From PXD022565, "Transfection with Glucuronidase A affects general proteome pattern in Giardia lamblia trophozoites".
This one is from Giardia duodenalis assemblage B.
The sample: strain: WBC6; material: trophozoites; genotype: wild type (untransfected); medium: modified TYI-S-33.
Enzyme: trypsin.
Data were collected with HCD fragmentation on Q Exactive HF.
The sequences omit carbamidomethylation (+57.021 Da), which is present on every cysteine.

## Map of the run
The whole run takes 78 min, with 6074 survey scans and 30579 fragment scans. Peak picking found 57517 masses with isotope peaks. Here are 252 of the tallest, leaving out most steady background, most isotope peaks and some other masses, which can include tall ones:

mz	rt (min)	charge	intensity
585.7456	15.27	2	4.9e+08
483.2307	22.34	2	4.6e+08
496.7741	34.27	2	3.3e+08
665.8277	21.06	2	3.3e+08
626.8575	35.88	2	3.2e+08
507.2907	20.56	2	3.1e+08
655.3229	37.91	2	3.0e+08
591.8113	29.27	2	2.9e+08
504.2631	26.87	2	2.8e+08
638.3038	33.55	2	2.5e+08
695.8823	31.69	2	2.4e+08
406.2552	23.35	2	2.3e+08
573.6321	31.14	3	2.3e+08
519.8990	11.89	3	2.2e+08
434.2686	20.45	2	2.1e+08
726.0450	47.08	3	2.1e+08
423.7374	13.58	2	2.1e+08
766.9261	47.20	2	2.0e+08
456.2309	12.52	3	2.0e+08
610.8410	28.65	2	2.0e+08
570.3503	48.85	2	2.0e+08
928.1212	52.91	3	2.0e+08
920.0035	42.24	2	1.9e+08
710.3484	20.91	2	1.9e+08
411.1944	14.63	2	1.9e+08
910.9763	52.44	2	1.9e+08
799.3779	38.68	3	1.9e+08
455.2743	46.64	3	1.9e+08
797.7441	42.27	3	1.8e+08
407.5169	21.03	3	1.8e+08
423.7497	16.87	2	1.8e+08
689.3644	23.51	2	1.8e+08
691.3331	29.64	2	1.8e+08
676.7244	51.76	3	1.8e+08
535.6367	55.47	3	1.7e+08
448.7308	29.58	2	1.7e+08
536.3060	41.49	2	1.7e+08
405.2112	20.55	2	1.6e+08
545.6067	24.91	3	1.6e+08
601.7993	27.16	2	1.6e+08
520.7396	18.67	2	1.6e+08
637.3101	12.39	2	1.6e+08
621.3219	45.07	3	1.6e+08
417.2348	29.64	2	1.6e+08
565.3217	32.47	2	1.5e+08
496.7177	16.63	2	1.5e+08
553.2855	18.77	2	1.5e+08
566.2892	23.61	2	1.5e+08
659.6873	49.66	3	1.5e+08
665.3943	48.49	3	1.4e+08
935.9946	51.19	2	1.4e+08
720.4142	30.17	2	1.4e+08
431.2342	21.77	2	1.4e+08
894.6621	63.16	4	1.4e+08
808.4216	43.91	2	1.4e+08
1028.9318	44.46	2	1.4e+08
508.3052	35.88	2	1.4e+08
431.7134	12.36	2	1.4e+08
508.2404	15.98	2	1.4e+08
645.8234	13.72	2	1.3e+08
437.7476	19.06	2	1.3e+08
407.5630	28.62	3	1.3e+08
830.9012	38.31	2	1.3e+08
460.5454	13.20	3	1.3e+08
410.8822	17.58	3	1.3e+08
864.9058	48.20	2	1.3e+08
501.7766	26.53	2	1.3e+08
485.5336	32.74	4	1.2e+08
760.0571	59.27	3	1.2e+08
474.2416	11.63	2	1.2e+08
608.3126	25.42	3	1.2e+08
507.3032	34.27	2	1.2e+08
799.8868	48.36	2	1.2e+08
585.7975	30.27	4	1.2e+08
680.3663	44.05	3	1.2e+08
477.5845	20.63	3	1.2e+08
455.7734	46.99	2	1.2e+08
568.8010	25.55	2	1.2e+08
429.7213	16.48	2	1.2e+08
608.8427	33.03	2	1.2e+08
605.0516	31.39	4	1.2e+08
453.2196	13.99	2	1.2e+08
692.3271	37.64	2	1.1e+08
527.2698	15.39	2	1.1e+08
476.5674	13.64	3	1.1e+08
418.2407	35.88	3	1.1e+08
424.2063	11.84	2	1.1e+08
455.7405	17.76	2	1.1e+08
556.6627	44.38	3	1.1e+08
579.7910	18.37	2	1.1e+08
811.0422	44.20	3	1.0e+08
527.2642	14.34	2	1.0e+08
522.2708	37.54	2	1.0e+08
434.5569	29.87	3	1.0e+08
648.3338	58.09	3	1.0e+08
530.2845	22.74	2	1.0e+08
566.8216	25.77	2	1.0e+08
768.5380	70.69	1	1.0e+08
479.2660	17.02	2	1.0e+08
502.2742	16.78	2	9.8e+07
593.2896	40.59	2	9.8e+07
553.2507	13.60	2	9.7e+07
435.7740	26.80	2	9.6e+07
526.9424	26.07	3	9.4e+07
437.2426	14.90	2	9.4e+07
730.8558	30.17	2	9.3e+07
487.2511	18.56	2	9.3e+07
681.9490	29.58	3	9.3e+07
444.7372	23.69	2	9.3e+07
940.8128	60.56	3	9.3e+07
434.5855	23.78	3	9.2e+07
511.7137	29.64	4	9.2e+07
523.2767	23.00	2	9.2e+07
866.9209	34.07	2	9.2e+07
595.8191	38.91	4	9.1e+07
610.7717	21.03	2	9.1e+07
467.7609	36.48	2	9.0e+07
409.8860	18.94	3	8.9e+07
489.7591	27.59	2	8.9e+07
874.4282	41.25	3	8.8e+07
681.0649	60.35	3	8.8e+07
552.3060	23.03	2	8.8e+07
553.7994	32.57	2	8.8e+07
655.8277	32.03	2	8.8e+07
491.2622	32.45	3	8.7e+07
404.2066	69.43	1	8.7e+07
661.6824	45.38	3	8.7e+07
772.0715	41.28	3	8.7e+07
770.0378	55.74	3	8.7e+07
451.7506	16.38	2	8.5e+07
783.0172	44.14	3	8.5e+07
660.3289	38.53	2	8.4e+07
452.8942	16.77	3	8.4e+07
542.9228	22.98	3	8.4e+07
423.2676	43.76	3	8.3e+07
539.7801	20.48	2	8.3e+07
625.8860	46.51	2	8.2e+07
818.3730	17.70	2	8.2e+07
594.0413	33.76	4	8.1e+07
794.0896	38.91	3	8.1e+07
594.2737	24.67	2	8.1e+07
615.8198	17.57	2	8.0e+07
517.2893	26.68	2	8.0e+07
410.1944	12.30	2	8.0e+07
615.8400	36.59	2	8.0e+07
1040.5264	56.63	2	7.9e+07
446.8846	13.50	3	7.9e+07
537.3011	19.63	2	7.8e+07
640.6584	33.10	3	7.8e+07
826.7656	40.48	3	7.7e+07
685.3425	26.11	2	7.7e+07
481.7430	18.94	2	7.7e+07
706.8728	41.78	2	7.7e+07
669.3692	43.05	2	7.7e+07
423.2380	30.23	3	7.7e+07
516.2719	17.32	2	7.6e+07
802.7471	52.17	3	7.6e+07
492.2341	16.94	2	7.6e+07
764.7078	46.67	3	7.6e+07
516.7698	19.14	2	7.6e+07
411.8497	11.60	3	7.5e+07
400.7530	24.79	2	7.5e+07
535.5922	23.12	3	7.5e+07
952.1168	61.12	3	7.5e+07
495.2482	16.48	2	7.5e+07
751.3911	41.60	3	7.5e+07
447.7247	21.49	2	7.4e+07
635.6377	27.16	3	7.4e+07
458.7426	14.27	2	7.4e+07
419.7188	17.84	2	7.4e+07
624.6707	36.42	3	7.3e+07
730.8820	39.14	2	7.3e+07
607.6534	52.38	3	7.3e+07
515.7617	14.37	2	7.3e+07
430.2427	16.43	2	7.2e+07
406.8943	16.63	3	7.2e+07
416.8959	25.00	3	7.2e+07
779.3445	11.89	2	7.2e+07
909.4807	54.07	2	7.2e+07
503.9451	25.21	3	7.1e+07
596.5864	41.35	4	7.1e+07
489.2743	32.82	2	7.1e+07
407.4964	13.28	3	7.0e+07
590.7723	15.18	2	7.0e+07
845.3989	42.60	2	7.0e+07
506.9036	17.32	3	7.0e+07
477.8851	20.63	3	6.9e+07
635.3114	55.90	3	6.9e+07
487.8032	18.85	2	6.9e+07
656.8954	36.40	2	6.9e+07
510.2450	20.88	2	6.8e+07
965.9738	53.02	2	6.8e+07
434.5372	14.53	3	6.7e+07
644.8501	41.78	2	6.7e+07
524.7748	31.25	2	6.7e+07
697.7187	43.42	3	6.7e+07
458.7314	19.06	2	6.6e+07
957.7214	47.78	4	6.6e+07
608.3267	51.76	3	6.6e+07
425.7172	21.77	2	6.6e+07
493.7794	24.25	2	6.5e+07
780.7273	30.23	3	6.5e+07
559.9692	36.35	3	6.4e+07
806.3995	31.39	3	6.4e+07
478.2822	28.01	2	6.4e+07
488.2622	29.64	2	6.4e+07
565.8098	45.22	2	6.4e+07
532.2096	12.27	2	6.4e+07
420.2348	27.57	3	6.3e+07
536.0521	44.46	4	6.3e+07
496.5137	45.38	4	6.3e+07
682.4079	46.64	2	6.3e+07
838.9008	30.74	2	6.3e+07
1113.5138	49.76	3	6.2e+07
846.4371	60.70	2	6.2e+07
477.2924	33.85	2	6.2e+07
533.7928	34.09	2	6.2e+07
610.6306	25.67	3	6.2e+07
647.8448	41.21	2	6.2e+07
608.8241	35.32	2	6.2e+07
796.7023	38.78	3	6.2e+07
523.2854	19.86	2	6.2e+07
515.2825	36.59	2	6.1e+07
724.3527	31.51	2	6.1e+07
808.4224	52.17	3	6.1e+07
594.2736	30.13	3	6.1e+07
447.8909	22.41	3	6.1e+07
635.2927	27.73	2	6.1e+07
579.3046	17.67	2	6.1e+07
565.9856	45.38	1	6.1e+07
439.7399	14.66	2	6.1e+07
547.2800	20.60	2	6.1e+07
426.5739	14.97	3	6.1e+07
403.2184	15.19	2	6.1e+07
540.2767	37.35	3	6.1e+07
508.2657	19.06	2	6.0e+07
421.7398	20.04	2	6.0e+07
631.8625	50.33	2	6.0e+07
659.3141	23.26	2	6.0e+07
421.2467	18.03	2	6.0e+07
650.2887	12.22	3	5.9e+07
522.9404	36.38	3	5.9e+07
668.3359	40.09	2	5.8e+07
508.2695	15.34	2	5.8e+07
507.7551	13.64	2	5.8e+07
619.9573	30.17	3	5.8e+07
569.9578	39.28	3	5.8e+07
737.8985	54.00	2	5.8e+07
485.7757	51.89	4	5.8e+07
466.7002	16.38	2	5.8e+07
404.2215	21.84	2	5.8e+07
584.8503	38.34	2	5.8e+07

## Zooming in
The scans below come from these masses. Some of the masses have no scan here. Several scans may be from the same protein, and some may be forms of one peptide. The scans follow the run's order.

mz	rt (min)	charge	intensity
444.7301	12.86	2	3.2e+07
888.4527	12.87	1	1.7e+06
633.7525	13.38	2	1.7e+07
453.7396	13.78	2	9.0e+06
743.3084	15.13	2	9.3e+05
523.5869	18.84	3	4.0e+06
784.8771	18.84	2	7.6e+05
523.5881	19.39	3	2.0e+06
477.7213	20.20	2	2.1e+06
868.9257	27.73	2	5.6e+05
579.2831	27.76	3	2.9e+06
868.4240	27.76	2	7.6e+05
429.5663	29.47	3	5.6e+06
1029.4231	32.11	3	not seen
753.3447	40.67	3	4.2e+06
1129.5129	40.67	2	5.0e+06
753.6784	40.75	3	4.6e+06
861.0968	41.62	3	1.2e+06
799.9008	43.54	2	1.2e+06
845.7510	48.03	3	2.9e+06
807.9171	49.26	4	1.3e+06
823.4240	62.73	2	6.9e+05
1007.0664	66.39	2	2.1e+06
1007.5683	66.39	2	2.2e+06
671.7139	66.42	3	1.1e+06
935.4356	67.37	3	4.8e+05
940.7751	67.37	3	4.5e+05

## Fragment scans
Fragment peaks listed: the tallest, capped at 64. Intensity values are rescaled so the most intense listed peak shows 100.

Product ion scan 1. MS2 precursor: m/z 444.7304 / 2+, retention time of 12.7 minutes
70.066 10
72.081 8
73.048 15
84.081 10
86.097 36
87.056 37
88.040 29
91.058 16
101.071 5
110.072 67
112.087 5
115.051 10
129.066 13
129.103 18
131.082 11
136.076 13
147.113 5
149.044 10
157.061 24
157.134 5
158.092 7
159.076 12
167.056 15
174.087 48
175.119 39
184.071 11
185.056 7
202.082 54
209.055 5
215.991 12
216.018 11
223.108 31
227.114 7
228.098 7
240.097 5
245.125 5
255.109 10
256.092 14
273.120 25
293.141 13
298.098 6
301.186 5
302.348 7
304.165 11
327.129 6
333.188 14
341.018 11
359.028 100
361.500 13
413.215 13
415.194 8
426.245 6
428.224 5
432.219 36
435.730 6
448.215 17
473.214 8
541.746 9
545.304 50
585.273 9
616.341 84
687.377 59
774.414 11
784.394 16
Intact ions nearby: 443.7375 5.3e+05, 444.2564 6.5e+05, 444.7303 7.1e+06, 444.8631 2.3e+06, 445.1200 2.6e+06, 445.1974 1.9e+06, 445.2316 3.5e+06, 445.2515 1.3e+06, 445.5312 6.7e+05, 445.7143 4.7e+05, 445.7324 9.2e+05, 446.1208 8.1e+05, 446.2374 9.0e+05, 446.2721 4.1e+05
Ions assigned: 175.119 is y1 +R, 304.165 is y2 +E, 432.219 is y3 +Q, 545.304 is y4 +L, 616.341 is y5 +A, 687.377 is y6 +A, 774.414 is y7 +S, 202.082 is b2 +NS, 273.120 is b3 +A, 158.092 is y1-NH3, 415.194 is y3-NH3, 184.071 is b2-H2O, 185.056 is b2-NH3, 255.109 is b3-H2O, 256.092 is b3-NH3, 327.129 is b4-NH3, 87.056 is a1, 174.087 is a2, 245.125 is a3, 131.082 is int. SA-CO, 159.076 is int. SA, 86.097 is immonium L/I, 101.071 is immonium Q, 112.087 is immonium R-NH3
Match: NSAALQER (near certain)

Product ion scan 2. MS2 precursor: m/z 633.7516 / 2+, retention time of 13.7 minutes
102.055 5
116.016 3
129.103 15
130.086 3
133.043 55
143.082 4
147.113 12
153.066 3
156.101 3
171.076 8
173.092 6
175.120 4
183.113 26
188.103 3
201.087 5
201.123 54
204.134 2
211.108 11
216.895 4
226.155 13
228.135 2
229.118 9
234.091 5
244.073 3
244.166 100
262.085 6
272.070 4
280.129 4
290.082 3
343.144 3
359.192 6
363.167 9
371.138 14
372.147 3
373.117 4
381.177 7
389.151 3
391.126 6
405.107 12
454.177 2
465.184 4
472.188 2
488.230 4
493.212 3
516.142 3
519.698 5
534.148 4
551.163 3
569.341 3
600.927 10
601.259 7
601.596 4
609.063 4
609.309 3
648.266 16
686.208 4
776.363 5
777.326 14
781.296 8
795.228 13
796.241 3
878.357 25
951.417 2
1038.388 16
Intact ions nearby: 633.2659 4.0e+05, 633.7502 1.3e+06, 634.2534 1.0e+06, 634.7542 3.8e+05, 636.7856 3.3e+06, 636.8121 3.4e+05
Ions assigned: 147.113 is y1 +K, 244.166 is y2 +P, 359.192 is y3 +D, 488.230 is y4 +E, 648.266 is y5 +C, 878.357 is y7 +TE, 1038.388 is y8 +C, 519.698 is y8++, 229.118 is b2 +EV, 389.151 is b3 +C, 129.103 is y1-H2O, 130.086 is y1-NH3, 226.155 is y2-H2O, 211.108 is b2-H2O, 371.138 is b3-H2O, 472.188 is b4-H2O, 102.055 is a1, 201.123 is a2, 234.091 is int. CT-CO, 244.073 is int. CT-H2O, 262.085 is int. CT, 272.070 is int. EC-H2O, 290.082 is int. EC, 373.117 is int. CTE-H2O, 391.126 is int. CTE, 405.107 is int. CED, 534.148 is int. ECED, 551.163 is int. CTEC, 133.043 is immonium C(cam)
Match: EVCTECEDPK (near certain)

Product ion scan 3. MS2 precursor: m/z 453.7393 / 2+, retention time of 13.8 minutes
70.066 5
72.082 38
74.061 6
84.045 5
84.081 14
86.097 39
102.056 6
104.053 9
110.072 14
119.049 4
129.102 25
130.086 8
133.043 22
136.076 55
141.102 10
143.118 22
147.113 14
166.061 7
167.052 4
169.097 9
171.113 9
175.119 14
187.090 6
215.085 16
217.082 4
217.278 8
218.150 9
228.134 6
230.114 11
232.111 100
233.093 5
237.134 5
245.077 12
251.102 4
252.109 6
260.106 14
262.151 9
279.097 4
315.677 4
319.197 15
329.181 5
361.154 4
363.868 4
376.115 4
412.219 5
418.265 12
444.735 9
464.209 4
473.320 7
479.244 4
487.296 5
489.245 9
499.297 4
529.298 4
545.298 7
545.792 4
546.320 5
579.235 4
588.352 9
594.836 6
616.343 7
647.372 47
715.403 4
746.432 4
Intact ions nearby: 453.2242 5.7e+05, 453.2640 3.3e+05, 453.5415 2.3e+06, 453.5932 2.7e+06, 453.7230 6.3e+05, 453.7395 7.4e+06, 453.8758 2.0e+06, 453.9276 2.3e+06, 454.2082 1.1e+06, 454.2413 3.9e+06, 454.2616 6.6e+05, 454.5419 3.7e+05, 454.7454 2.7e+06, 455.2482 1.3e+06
Ions assigned: 147.113 is y1 +K, 218.150 is y2 +A, 319.197 is y3 +T, 418.265 is y4 +V, 546.320 is y5 +Q, 647.372 is y6 +T, 746.432 is y7 +V, 260.106 is b2 +CV, 361.154 is b3 +T, 129.102 is y1-H2O, 130.086 is y1-NH3, 529.298 is y5-NH3, 315.677 is y6-NH3++, 133.043 is a1, 232.111 is a2, 444.735 is prec-H2O++, 228.134 is int. QV, 230.114 is int. TQ, 329.181 is int. VTQ, 72.082 is immonium V, 74.061 is immonium T, 84.045 is immonium Q-NH3, 84.081 is immonium K-NH3
Match: CVTQVTAK (near certain)

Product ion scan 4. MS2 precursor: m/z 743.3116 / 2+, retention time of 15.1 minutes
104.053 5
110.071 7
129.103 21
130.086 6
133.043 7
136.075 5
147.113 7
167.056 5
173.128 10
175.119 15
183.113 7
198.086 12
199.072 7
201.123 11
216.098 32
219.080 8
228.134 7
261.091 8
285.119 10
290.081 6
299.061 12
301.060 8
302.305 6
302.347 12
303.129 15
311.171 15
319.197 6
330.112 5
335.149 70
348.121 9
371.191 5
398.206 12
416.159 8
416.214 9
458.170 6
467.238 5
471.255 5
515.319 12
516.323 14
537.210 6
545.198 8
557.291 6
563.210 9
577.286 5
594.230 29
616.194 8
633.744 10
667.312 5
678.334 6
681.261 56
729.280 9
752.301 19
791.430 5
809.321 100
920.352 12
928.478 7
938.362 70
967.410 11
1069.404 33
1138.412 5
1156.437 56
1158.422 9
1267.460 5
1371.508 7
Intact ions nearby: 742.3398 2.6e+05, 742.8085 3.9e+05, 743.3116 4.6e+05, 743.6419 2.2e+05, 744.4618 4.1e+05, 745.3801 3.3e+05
Ions assigned: 175.119 is y1 +R, 335.149 is y2 +C, 537.210 is y4 +SD, 594.230 is y5 +G, 681.261 is y6 +S, 752.301 is y7 +A, 809.321 is y8 +G, 938.362 is y9 +E, 1069.404 is y10 +M, 1156.437 is y11 +S, 201.123 is b2 +IS, 416.214 is b4 +QS, 920.352 is y9-H2O, 1267.460 is y12-NH3, 633.744 is y12-H2O++, 183.113 is b2-H2O, 311.171 is b3-H2O, 398.206 is b4-H2O, 173.128 is a2, 198.086 is int. SQ-H2O, 216.098 is int. SQ, 219.080 is int. SM, 261.091 is int. ME, 285.119 is int. SQS-H2O, 303.129 is int. SQS, 330.112 is int. SME-H2O, 348.121 is int. SME, 104.053 is immonium M, 133.043 is immonium C(cam)
Match: ISQSMEGASGSDCR at M+1 (near certain)

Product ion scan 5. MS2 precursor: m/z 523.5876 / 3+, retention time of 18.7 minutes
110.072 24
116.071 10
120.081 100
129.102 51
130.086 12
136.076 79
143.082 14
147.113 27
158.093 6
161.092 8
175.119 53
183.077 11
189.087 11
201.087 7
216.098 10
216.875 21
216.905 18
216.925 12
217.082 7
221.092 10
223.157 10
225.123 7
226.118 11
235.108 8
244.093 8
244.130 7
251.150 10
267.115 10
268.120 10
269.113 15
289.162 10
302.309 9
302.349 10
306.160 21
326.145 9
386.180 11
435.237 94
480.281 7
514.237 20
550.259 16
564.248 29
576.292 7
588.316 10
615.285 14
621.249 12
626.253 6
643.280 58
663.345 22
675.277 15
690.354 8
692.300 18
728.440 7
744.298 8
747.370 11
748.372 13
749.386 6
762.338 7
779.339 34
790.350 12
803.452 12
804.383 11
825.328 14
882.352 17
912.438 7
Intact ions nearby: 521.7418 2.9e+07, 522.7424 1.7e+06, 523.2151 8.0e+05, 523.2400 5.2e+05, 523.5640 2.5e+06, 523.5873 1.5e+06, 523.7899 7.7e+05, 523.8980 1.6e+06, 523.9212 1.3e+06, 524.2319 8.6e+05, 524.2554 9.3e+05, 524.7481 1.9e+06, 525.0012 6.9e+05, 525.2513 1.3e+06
Ions assigned: 175.119 is y1 +R, 435.237 is y3 +PY, 550.259 is y4 +D, 663.345 is y5 +L, 189.087 is b2 +ST, 326.145 is b3 +H, 576.292 is b5 +IH, 158.093 is y1-NH3, 161.092 is a2, 110.072 is immonium H, 136.076 is immonium Y
Match: STHIHNSELDPYR (near certain)
Looks chimeric with: NRDQEFSQEEMR, charge 3, m/z 523.56; its peaks: 306.160 is y2, 386.180 is b3, 514.237 is b4, 564.248 is y4, 643.280 is b5, 692.300 is y5, 779.339 is y6, 790.350 is b6

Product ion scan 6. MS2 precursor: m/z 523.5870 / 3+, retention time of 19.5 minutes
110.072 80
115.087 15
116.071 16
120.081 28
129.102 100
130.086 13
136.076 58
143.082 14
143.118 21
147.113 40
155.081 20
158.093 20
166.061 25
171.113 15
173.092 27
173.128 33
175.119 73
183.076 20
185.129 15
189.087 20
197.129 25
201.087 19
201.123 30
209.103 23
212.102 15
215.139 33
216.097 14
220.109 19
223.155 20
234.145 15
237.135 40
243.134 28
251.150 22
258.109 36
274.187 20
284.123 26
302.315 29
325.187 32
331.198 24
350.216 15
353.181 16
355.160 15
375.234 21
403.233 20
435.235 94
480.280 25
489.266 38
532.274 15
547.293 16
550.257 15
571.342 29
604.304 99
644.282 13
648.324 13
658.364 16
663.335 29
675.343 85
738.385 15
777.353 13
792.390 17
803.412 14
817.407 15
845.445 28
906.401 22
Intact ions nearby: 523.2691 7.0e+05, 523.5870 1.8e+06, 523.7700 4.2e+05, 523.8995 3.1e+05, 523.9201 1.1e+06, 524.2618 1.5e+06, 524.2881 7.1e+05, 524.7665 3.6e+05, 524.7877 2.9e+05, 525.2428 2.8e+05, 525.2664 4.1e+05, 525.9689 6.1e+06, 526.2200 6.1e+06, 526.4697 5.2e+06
Same precursor as scan 5. Shared peaks include scan 5's b2, y1, y3, y4 and y5.
Ions assigned: 175.119 is y1 +R, 435.235 is y3 +PY, 550.257 is y4 +D, 663.335 is y5 +L, 792.390 is y6 +E, 189.087 is b2 +ST, 777.353 is b7, 906.401 is b8 +E, 158.093 is y1-NH3, 110.072 is immonium H, 136.076 is immonium Y
Match: STHIHNSELDPYR (near certain)

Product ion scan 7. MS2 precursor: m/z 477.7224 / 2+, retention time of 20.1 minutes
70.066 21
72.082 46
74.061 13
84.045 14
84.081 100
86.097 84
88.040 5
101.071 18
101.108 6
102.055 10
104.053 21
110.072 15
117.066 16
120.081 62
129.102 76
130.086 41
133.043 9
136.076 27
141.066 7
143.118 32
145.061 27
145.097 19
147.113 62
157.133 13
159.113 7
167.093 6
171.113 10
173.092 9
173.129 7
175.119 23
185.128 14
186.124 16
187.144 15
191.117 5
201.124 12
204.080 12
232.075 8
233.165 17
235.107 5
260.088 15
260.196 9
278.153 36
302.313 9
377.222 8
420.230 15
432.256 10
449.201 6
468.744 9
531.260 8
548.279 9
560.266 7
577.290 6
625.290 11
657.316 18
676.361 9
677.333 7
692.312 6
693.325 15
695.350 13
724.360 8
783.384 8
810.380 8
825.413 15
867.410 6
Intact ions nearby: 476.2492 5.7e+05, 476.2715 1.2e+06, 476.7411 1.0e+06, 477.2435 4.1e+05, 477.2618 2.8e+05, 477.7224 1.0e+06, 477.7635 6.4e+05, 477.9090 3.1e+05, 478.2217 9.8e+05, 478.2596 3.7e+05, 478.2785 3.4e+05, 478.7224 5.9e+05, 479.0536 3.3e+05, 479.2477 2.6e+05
Ions assigned: 147.113 is y1 +K, 260.196 is y2 +L, 420.230 is y3 +C, 548.279 is y4 +Q, 695.350 is y5 +F, 810.380 is y6 +D, 867.410 is y7 +G, 145.061 is b2 +SG, 260.088 is b3 +D, 129.102 is y1-H2O, 130.086 is y1-NH3, 531.260 is y4-NH3, 117.066 is a2, 84.045 is immonium Q-NH3, 84.081 is immonium K-NH3, 86.097 is immonium L/I, 88.040 is immonium D, 101.071 is immonium Q, 101.108 is immonium K, 120.081 is immonium F, 133.043 is immonium C(cam)
Match: SGDFQCLK (near certain)

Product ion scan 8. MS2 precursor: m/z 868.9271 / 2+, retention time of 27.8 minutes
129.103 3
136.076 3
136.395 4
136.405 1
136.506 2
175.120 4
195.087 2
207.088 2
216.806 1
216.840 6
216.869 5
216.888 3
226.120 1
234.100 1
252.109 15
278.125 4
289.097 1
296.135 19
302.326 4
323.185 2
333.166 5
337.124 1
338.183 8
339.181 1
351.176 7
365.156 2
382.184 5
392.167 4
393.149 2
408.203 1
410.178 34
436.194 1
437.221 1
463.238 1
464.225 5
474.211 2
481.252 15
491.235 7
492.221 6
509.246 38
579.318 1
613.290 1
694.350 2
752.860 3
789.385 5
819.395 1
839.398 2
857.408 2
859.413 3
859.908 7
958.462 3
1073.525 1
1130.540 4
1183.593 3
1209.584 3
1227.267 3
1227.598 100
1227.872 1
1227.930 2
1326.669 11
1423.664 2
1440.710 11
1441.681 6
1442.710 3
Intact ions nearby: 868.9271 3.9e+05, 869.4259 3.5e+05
Ions assigned: 175.120 is y1 +R, 338.183 is y2 +Y, 694.350 is y5 +NLE, 857.408 is y6 +Y, 958.462 is y7 +T, 1130.540 is y9 +TA, 1227.598 is y10 +P, 1326.669 is y11 +V, 1440.710 is y12 +N, 789.385 is y13++ +H, 296.135 is b3 +TGH, 410.178 is b4 +N, 509.246 is b5 +V, 839.398 is y6-H2O, 1209.584 is y10-H2O, 278.125 is b3-H2O, 392.167 is b4-H2O, 393.149 is b4-NH3, 491.235 is b5-H2O, 492.221 is b5-NH3, 382.184 is a4, 481.252 is a5, 859.413 is prec-H2O++, 859.908 is prec-NH3++, 195.087 is int. GH, 252.109 is int. HN, 351.176 is int. HNV, 136.076 is immonium Y
Match: TGHNVPTATYNLEYR at M+1 (near certain)

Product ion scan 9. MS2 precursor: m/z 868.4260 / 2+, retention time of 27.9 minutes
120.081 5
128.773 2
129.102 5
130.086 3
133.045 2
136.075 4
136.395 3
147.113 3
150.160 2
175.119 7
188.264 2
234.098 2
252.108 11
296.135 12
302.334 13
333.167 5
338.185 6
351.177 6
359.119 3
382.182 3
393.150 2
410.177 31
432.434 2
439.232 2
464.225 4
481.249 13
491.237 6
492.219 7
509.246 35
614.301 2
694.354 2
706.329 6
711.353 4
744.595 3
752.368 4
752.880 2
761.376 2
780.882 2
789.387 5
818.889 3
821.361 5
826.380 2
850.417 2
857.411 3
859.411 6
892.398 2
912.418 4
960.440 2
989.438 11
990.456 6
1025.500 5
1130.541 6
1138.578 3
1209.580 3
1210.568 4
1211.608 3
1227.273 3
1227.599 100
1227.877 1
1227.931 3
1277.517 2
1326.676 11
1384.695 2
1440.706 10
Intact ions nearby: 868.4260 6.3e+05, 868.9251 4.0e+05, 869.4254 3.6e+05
Ions assigned: 175.119 is y1 +R, 338.185 is y2 +Y, 694.354 is y5 +NLE, 857.411 is y6 +Y, 1130.541 is y9 +TAT, 1227.599 is y10 +P, 614.301 is y10++, 1326.676 is y11 +V, 1440.706 is y12 +N, 789.387 is y13++ +H, 296.135 is b3 +TGH, 410.177 is b4 +N, 509.246 is b5 +V, 1209.580 is y10-H2O, 1210.568 is y10-NH3, 780.882 is y13-NH3++, 393.150 is b4-NH3, 491.237 is b5-H2O, 492.219 is b5-NH3, 382.182 is a4, 481.249 is a5, 859.411 is prec-H2O++, 252.108 is int. HN, 351.177 is int. HNV, 136.075 is immonium Y
Match: TGHNVPTATYNLEYR (near certain)

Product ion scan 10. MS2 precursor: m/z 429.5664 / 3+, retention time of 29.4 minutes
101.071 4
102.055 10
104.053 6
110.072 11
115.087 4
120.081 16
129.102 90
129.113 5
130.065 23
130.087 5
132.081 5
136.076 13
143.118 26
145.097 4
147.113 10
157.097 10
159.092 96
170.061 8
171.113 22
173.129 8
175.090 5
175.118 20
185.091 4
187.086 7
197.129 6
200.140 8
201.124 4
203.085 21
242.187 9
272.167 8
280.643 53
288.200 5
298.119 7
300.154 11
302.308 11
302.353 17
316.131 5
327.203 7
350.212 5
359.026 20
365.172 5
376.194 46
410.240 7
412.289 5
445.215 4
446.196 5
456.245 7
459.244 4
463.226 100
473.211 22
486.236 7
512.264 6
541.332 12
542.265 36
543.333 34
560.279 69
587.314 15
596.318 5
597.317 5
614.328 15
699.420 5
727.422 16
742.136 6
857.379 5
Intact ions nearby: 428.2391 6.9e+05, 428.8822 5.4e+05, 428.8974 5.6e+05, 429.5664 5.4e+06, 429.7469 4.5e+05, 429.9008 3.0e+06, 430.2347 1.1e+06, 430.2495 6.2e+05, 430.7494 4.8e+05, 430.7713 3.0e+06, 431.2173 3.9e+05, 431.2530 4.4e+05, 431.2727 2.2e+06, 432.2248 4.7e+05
Ions assigned: 175.118 is y1 +R, 376.194 is y4 +GGS, 463.226 is y5 +S, 560.279 is y6 +P, 280.643 is y6++, 587.314 is y11++, 242.187 is b2 +LK, 412.289 is b4 +GI, 541.332 is b5 +E, 727.422 is b6 +W, 456.245 is b8++ +PS, 445.215 is y5-H2O, 446.196 is y5-NH3, 542.265 is y6-H2O, 365.172 is y7-NH3++, 857.379 is y8-H2O, 486.236 is y9-NH3++, 699.420 is a6, 143.118 is int. GI-CO, 157.097 is int. PS-CO, 171.113 is int. GI, 185.091 is int. PS, 298.119 is int. EW-H2O, 300.154 is int. GIE, 316.131 is int. EW, 102.055 is immonium E, 129.113 is immonium R, 159.092 is immonium W
Match: LKGIEWPSGGSR (near certain)

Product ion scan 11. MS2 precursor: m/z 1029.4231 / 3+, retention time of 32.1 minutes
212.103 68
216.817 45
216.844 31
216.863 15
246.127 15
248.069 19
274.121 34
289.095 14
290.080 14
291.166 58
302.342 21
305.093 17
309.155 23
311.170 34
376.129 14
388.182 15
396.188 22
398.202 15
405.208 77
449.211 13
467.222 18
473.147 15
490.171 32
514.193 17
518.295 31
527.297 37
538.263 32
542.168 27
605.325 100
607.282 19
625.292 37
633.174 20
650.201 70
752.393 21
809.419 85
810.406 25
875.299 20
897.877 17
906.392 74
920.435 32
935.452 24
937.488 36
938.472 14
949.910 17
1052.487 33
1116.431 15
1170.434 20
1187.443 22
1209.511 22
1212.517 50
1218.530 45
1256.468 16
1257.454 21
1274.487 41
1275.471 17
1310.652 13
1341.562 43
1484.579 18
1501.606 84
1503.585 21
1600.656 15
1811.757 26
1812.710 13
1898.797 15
Ions assigned: 291.166 is y3 +SGK, 405.208 is y4 +N, 518.295 is y5 +L, 605.325 is y6 +S, 752.393 is y7 +F, 809.419 is y8 +G, 937.488 is y9 +Q, 1052.487 is y10 +D, 1212.517 is y11 +C, 1341.562 is y12 +E, 1501.606 is y13 +C, 1600.656 is y14 +V, 1811.757 is y16 +PN, 906.392 is y16++, 1898.797 is y17 +S, 949.910 is y17++, 1218.530 is y23++, 248.069 is b2 +SC, 305.093 is b3 +G, 376.129 is b4 +A, 490.171 is b5 +N, 650.201 is b6 +C, 1116.431 is b11, 1187.443 is b12 +A, 1274.487 is b13 +S, 388.182 is y4-NH3, 920.435 is y9-NH3, 1484.579 is y13-NH3, 897.877 is y16-NH3++, 1209.511 is y23-H2O++, 473.147 is b5-NH3, 633.174 is b6-NH3, 1170.434 is b12-NH3, 1256.468 is b13-H2O, 1257.454 is b13-NH3, 212.103 is int. PN, 289.095 is int. CGA, 290.080 is int. CE, 309.155 is int. PPN, 311.170 is int. PNV, 396.188 is int. PPNS, 398.202 is int. SPNV, 467.222 is int. PPNSA, 538.263 is int. PPNSAA
Match: SCGANCPPNSAASPNVCECDQGFSLNSGK at M+1 (near certain)

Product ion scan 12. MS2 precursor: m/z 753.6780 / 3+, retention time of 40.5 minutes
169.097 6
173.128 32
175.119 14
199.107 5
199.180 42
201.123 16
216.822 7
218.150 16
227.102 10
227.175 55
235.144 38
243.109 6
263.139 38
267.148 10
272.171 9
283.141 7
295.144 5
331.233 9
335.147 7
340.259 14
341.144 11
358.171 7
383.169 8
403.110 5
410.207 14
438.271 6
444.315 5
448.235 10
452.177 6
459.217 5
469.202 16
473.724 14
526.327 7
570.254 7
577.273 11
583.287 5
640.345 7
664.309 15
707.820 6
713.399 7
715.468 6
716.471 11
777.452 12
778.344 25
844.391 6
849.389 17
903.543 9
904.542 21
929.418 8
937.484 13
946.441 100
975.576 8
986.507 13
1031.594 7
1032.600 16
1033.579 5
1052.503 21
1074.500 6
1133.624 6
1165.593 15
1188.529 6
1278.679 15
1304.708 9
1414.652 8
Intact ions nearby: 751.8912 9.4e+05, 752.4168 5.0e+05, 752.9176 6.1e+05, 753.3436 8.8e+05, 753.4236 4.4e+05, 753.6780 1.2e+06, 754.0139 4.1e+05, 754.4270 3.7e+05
Ions assigned: 175.119 is y1 +R, 335.147 is y2 +C, 448.235 is y3 +L, 577.273 is y4 +E, 664.309 is y5 +S, 778.344 is y6 +N, 849.389 is y7 +A, 946.441 is y8 +P, 473.724 is y8++, 1074.500 is y9 +Q, 1188.529 is y10 +N, 1414.652 is y12 +PE, 707.820 is y12++, 263.139 is b2 +VY, 410.207 is b3 +F, 844.391 is b7, 929.418 is y8-NH3, 235.144 is a2, 283.141 is int. PAN, 341.144 is int. PEN, 469.202 is int. PENQ
Match: VYFFGETPENQPANSELCR at M+1 (near certain)

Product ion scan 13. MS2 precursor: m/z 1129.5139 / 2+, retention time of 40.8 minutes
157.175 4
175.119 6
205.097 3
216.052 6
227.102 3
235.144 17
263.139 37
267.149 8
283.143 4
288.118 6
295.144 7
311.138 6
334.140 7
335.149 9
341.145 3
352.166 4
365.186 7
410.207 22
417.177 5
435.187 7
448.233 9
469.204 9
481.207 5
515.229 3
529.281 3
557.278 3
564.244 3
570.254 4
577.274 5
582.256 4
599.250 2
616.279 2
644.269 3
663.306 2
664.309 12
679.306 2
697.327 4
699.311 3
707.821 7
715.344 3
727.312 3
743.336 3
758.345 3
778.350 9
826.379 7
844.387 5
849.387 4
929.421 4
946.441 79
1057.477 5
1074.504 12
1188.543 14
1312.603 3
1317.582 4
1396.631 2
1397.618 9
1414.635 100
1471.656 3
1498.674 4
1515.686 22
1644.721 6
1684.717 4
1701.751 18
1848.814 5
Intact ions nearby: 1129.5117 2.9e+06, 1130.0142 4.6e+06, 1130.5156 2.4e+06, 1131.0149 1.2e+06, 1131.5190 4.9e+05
Ions assigned: 175.119 is y1 +R, 335.149 is y2 +C, 448.233 is y3 +L, 577.274 is y4 +E, 664.309 is y5 +S, 778.350 is y6 +N, 849.387 is y7 +A, 946.441 is y8 +P, 1074.504 is y9 +Q, 1188.543 is y10 +N, 1317.582 is y11 +E, 1414.635 is y12 +P, 707.821 is y12++, 1515.686 is y13 +T, 758.345 is y13++, 1644.721 is y14 +E, 1701.751 is y15 +G, 1848.814 is y16 +F, 263.139 is b2 +VY, 410.207 is b3 +F, 557.278 is b4 +F, 743.336 is b6 +GE, 844.387 is b7 +T, 929.421 is y8-NH3, 1057.477 is y9-NH3, 1396.631 is y12-H2O, 1397.618 is y12-NH3, 699.311 is y12-NH3++, 1684.717 is y15-NH3, 826.379 is b7-H2O, 235.144 is a2, 529.281 is a4, 715.344 is a6, 205.097 is int. FG, 227.102 is int. PE, 267.149 is int. FF-CO, 283.143 is int. YF-CO, 288.118 is int. GET, 295.144 is int. FF, 311.138 is int. YF, 334.140 is int. FGE, 341.145 is int. PEN, 352.166 is int. FFG, 435.187 is int. FGET, 469.204 is int. PENQ, 481.207 is int. FFGE, 515.229 is int. YFFG
Match: VYFFGETPENQPANSELCR (near certain)

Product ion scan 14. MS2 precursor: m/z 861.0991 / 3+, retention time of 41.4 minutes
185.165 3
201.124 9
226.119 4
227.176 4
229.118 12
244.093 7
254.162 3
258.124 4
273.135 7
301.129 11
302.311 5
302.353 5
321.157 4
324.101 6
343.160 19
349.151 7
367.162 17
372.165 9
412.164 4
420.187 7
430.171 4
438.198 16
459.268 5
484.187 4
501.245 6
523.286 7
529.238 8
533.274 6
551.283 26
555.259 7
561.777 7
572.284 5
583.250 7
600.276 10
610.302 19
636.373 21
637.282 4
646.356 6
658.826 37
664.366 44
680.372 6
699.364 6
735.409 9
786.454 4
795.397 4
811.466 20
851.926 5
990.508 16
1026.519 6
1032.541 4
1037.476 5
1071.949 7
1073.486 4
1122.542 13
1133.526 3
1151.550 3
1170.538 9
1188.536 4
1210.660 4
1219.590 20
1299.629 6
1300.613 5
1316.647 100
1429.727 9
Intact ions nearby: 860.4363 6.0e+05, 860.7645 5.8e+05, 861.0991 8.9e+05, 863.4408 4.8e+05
Ions assigned: 680.372 is y5, 795.397 is y6 +D, 1122.542 is y9 +PTE, 561.777 is y9++, 1219.590 is y10 +P, 610.302 is y10++, 1316.647 is y11 +P, 658.826 is y11++, 1429.727 is y12 +L, 990.508 is y18++, 229.118 is b2 +VE, 343.160 is b3 +N, 529.238 is b4 +W, 600.276 is b5 +A, 1037.476 is b10, 1299.629 is y11-NH3, 583.250 is b5-NH3, 1133.526 is b11-NH3, 201.124 is a2, 501.245 is a4, 572.284 is a5, 226.119 is int. APG, 227.176 is int. LL, 244.093 is int. EN, 258.124 is int. WA, 273.135 is int. NW-CO, 301.129 is int. NW, 367.162 is int. PGPD, 372.165 is int. NWA, 412.164 is int. ENW-H2O, 430.171 is int. ENW, 438.198 is int. PGPDA, 551.283 is int. PGPDAL, 637.282 is int. PPPTED
Match: VENWAPGPDALLPPPTEDQYNKK at M+2 (near certain)
Protein: Nuclear LIM interactor-interacting factor 1 (QR46_0375, A0A132P015)

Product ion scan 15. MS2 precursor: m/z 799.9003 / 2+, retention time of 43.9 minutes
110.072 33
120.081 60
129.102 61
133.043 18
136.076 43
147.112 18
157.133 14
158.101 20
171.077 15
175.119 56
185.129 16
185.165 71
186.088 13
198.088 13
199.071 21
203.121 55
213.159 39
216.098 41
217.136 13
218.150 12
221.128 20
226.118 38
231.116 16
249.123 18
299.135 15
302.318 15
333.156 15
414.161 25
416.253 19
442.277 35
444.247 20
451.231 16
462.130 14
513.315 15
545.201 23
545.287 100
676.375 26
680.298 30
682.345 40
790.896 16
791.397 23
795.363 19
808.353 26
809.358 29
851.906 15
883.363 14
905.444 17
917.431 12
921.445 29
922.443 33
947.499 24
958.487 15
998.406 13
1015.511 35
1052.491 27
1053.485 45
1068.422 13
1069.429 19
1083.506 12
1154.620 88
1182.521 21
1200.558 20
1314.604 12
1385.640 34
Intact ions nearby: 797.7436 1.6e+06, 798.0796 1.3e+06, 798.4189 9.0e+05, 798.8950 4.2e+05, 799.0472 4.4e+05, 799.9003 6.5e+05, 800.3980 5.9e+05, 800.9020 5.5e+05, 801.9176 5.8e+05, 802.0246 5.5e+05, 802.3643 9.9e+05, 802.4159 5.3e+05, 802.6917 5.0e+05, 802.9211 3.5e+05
Ions assigned: -
Match: no peptide assigned

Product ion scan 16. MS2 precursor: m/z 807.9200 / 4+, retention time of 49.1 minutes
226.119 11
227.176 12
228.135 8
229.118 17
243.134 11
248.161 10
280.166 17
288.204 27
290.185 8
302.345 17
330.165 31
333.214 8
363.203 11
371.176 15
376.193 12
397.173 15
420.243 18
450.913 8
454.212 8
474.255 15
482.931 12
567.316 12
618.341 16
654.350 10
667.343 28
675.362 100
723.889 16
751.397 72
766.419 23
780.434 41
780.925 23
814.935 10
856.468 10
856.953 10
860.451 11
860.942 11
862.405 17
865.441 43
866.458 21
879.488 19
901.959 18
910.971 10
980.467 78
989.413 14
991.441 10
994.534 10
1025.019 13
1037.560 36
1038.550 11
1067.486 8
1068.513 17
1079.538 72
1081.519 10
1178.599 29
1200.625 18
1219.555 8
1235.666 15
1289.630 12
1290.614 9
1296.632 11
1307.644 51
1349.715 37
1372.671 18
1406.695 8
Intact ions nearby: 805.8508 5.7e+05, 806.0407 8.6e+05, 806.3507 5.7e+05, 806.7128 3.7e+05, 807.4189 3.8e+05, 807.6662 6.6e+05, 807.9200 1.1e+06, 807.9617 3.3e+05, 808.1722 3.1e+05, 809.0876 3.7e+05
Ions assigned: 333.214 is y3 +SVK, 420.243 is y4 +S, 567.316 is y5 +F, 654.350 is y6 +S, 751.397 is y7 +P, 865.441 is y8 +N, 980.467 is y9 +D, 1079.538 is y10 +V, 1178.599 is y11 +V, 1307.644 is y12 +E, 1406.695 is y13 +V, 866.458 is b8, 994.534 is b9 +Q, 1235.666 is b11 +QL, 618.341 is b11++, 1349.715 is b12 +N, 675.362 is b12++, 723.889 is b13++ +P, 482.931 is b13+++, 780.434 is b14++ +L, 860.451 is b15++ +C, 910.971 is b16++ +T, 1025.019 is b18++ +VE, 1289.630 is y12-H2O, 1290.614 is y12-NH3, 226.119 is b2-H2O, 901.959 is b16-H2O++, 228.135 is int. LN, 229.118 is int. VE, 330.165 is int. TVE, 371.176 is int. PLC
Match: DKTIASHIQQLNPLCTVEVVDNPSFSSVK at M+2 (near certain)

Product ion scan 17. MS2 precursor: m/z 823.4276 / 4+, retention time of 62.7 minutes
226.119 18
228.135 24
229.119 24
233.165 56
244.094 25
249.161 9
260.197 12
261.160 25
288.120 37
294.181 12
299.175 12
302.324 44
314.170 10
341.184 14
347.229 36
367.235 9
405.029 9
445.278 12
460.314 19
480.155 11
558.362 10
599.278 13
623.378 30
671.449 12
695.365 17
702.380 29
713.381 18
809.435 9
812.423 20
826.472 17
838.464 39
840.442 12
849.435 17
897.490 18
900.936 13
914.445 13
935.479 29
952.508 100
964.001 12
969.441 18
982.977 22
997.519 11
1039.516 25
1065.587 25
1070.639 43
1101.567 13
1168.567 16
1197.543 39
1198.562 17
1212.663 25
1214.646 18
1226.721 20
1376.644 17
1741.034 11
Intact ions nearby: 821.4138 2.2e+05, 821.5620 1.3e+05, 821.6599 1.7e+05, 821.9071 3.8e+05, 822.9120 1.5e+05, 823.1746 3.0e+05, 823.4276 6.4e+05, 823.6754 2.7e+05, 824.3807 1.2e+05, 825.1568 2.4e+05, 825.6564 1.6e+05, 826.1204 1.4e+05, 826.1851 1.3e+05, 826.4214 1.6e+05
Ions assigned: 260.197 is y2 +LK, 347.229 is y3 +S, 460.314 is y4 +L, 623.378 is y5 +Y, 838.464 is y7 +SQ, 952.508 is y8 +N, 1065.587 is y9 +I, 1212.663 is y10 +F, 244.094 is b2 +EN, 713.381 is b6, 826.472 is b7 +I, 897.490 is b8 +A, 1376.644 is b12, 982.977 is b17++, 1039.516 is b18++ +I, 935.479 is y8-NH3, 695.365 is b6-H2O, 809.435 is b7-NH3, 900.936 is b16-NH3++, 228.135 is int. NI, 229.119 is int. DI, 233.165 is int. FI-CO, 261.160 is int. FI, 341.184 is int. PDK, 480.155 is int. CGFD, 702.380 is int. PDKTFI
Match: ENIKDIIACGFDPDKTFIFINSQYLSLK at M+1 (near certain)

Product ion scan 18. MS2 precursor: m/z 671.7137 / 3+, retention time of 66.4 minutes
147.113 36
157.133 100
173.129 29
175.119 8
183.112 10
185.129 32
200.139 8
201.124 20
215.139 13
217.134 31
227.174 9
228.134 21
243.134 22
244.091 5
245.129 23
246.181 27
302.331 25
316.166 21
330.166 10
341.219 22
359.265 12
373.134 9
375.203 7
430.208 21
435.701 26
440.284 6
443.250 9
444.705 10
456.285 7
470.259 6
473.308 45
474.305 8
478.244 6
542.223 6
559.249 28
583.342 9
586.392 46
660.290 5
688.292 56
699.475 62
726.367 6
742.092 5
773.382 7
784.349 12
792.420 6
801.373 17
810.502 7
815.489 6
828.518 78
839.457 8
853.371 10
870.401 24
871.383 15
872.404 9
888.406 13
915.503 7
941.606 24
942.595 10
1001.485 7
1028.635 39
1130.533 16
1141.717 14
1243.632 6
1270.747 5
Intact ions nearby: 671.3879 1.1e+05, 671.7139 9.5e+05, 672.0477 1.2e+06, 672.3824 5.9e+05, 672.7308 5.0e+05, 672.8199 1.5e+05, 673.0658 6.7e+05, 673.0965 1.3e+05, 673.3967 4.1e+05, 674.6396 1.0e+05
Ions assigned: 147.113 is y1 +K, 246.181 is y2 +V, 359.265 is y3 +L, 473.308 is y4 +N, 586.392 is y5 +L, 699.475 is y6 +L, 828.518 is y7 +E, 941.606 is y8 +L, 1028.635 is y9 +S, 1141.717 is y10 +L, 185.129 is b2 +AI, 456.285 is y4-NH3, 810.502 is y7-H2O, 157.133 is a2, 173.129 is int. LS-CO, 183.112 is int. LS-H2O, 200.139 is int. LN-CO, 201.124 is int. LS, 215.139 is int. EL-CO, 217.134 is int. PF-CO, 227.174 is int. LL, 228.134 is int. LN, 243.134 is int. EL, 244.091 is int. NE, 245.129 is int. PF, 316.166 is int. PFA, 330.166 is int. ELS, 341.219 is int. LLN, 373.134 is int. NEE, 430.208 is int. PFAN, 440.284 is int. LNLV, 443.250 is int. ELSL, 470.259 is int. ELLN, 559.249 is int. PFANE, 688.292 is int. PFANEE
Match: AIPFANEELSLELLNLVK (near certain)

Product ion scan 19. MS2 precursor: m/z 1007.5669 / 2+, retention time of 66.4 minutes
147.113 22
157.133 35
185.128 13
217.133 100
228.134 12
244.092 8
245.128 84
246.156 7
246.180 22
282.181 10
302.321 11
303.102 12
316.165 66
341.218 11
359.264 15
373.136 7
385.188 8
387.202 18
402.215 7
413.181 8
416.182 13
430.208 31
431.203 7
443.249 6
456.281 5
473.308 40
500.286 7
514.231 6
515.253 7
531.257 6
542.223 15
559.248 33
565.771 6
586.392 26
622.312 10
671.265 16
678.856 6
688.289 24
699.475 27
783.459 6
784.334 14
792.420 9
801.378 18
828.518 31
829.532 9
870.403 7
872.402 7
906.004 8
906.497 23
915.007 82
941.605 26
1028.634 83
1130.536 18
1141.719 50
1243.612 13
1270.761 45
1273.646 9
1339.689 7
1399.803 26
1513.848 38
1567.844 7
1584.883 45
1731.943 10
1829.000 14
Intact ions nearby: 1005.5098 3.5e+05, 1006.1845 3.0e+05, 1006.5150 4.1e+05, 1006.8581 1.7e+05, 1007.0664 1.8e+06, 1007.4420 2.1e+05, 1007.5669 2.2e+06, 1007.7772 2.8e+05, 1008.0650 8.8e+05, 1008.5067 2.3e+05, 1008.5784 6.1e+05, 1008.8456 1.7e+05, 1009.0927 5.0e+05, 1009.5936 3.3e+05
Ions assigned: 147.113 is y1 +K, 246.180 is y2 +V, 359.264 is y3 +L, 473.308 is y4 +N, 586.392 is y5 +L, 699.475 is y6 +L, 828.518 is y7 +E, 941.605 is y8 +L, 1028.634 is y9 +S, 1141.719 is y10 +L, 1270.761 is y11 +E, 1399.803 is y12 +E, 1513.848 is y13 +N, 1584.883 is y14 +A, 1731.943 is y15 +F, 1829.000 is y16 +P, 915.007 is y16++, 185.128 is b2 +AI, 282.181 is b3 +P, 500.286 is b5 +FA, 456.281 is y4-NH3, 1567.844 is y14-NH3, 906.004 is y16-H2O++, 906.497 is y16-NH3++, 157.133 is a2, 217.133 is int. PF-CO, 228.134 is int. LN, 244.092 is int. NE, 245.128 is int. PF, 316.165 is int. PFA, 341.218 is int. LLN, 373.136 is int. NEE, 430.208 is int. PFAN, 443.249 is int. ELSL, 559.248 is int. PFANE, 688.289 is int. PFANEE
Match: AIPFANEELSLELLNLVK at M+1 (near certain)

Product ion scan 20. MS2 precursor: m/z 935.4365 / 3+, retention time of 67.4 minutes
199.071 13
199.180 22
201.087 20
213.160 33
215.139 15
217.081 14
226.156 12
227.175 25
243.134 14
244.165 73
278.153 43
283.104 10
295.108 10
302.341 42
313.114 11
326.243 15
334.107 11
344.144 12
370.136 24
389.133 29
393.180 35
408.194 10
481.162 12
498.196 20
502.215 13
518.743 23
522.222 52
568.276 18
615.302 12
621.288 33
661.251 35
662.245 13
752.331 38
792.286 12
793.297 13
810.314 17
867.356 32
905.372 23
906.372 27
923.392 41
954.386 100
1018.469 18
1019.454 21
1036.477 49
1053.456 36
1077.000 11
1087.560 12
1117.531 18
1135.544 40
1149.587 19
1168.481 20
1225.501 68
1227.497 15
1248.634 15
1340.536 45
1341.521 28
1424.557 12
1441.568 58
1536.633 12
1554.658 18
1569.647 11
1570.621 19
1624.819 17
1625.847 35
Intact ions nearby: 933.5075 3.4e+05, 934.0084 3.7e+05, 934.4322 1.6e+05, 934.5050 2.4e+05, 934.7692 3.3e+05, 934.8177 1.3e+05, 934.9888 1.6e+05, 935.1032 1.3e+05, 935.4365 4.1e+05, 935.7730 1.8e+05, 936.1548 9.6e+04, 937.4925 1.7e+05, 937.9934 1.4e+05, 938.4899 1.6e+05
Ions assigned: 278.153 is y2 +MK, 393.180 is y3 +D, 522.222 is y4 +E, 621.288 is y5 +V, 752.331 is y6 +M, 867.356 is y7 +N(+0.98), 954.386 is y8 +S, 1053.456 is y9 +V, 1168.481 is y10 +D, 1225.501 is y11 +G, 1340.536 is y12 +D, 1441.568 is y13 +T, 1554.658 is y14 +L, 217.081 is b2 +ES, 810.314 is b7, 923.392 is b8 +I, 1036.477 is b9 +L, 1135.544 is b10 +V, 1248.634 is b11 +L, 1424.557 is y13-NH3, 1536.633 is y14-H2O, 199.071 is b2-H2O, 313.114 is b3-H2O, 370.136 is b4-H2O, 498.196 is b5-H2O, 661.251 is b6-H2O, 662.245 is b6-NH3, 792.286 is b7-H2O, 905.372 is b8-H2O, 906.372 is b8-NH3, 1018.469 is b9-H2O, 1019.454 is b9-NH3, 1117.531 is b10-H2O, 199.180 is int. IL-CO, 213.160 is int. LV, 215.139 is int. LT, 227.175 is int. IL, 295.108 is int. YM, 326.243 is int. ILV, 334.107 is int. SN(+0.98)M, 344.144 is int. VED, 389.133 is int. TDGD, 408.194 is int. YMI
Match: ESNGQYMILVLLTDGDVSN(+0.98)MVEDMK at M+2 (very likely)

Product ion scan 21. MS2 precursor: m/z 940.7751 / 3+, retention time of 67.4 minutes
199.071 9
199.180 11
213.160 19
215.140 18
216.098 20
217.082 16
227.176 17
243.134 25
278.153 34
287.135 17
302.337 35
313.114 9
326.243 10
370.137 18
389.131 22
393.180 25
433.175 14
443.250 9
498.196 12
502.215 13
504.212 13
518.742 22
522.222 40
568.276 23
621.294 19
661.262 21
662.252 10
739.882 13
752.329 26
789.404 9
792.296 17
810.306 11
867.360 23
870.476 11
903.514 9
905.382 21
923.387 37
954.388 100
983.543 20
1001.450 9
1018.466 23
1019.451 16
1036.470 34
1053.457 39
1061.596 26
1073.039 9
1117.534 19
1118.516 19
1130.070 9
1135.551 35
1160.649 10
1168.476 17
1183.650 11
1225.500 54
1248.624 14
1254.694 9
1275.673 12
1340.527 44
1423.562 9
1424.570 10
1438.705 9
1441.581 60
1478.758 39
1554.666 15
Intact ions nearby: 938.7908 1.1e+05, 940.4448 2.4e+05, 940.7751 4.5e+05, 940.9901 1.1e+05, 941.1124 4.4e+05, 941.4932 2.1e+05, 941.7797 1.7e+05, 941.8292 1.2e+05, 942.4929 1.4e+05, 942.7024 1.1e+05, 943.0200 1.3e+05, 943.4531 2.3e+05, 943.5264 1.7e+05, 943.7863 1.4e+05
Ions assigned: 278.153 is y2 +MK, 393.180 is y3 +D, 522.222 is y4 +E, 621.294 is y5 +V, 217.082 is b2 +ES, 810.306 is b7, 923.387 is b8 +I, 1036.470 is b9 +L, 1135.551 is b10 +V, 1248.624 is b11 +L, 504.212 is y4-H2O, 433.175 is y7-NH3++, 199.071 is b2-H2O, 313.114 is b3-H2O, 370.137 is b4-H2O, 498.196 is b5-H2O, 661.262 is b6-H2O, 662.252 is b6-NH3, 792.296 is b7-H2O, 905.382 is b8-H2O, 1018.466 is b9-H2O, 1019.451 is b9-NH3, 1117.534 is b10-H2O, 1118.516 is b10-NH3, 326.243 is int. ILV, 389.131 is int. TDGD, 443.250 is int. LLTD
Match: ESNGQYMILVLLTDGDVSNM(+15.99)VEDMK at M+3 (very likely)

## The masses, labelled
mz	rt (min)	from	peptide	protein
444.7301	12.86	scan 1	NSAALQER	-
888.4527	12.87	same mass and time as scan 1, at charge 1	NSAALQER	-
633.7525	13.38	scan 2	EVCTECEDPK	-
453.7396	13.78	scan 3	CVTQVTAK	-
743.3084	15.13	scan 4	ISQSMEGASGSDCR at M+1	-
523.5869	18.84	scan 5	STHIHNSELDPYR	-
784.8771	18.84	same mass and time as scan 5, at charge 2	STHIHNSELDPYR	-
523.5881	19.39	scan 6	STHIHNSELDPYR	-
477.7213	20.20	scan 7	SGDFQCLK	-
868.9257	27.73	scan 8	TGHNVPTATYNLEYR at M+1	-
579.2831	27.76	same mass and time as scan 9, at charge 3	TGHNVPTATYNLEYR	-
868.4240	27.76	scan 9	TGHNVPTATYNLEYR	-
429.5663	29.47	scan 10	LKGIEWPSGGSR	-
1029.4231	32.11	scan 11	SCGANCPPNSAASPNVCECDQGFSLNSGK at M+1	-
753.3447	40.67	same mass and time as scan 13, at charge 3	VYFFGETPENQPANSELCR	-
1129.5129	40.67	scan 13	VYFFGETPENQPANSELCR	-
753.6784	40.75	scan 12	VYFFGETPENQPANSELCR at M+1	-
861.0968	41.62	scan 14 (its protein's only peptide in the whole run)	VENWAPGPDALLPPPTEDQYNKK at M+2	Nuclear LIM interactor-interacting factor 1 (A0A132P015) (rests on one peptide)
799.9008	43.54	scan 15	unassigned	-
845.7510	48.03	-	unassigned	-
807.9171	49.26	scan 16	DKTIASHIQQLNPLCTVEVVDNPSFSSVK at M+2	-
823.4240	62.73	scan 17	ENIKDIIACGFDPDKTFIFINSQYLSLK at M+1	-
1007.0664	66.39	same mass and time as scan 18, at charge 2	AIPFANEELSLELLNLVK	-
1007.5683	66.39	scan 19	AIPFANEELSLELLNLVK at M+1	-
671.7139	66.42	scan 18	AIPFANEELSLELLNLVK	-
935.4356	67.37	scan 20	ESNGQYMILVLLTDGDVSN(+0.98)MVEDMK at M+2	-
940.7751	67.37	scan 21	ESNGQYMILVLLTDGDVSNM(+15.99)VEDMK at M+3	-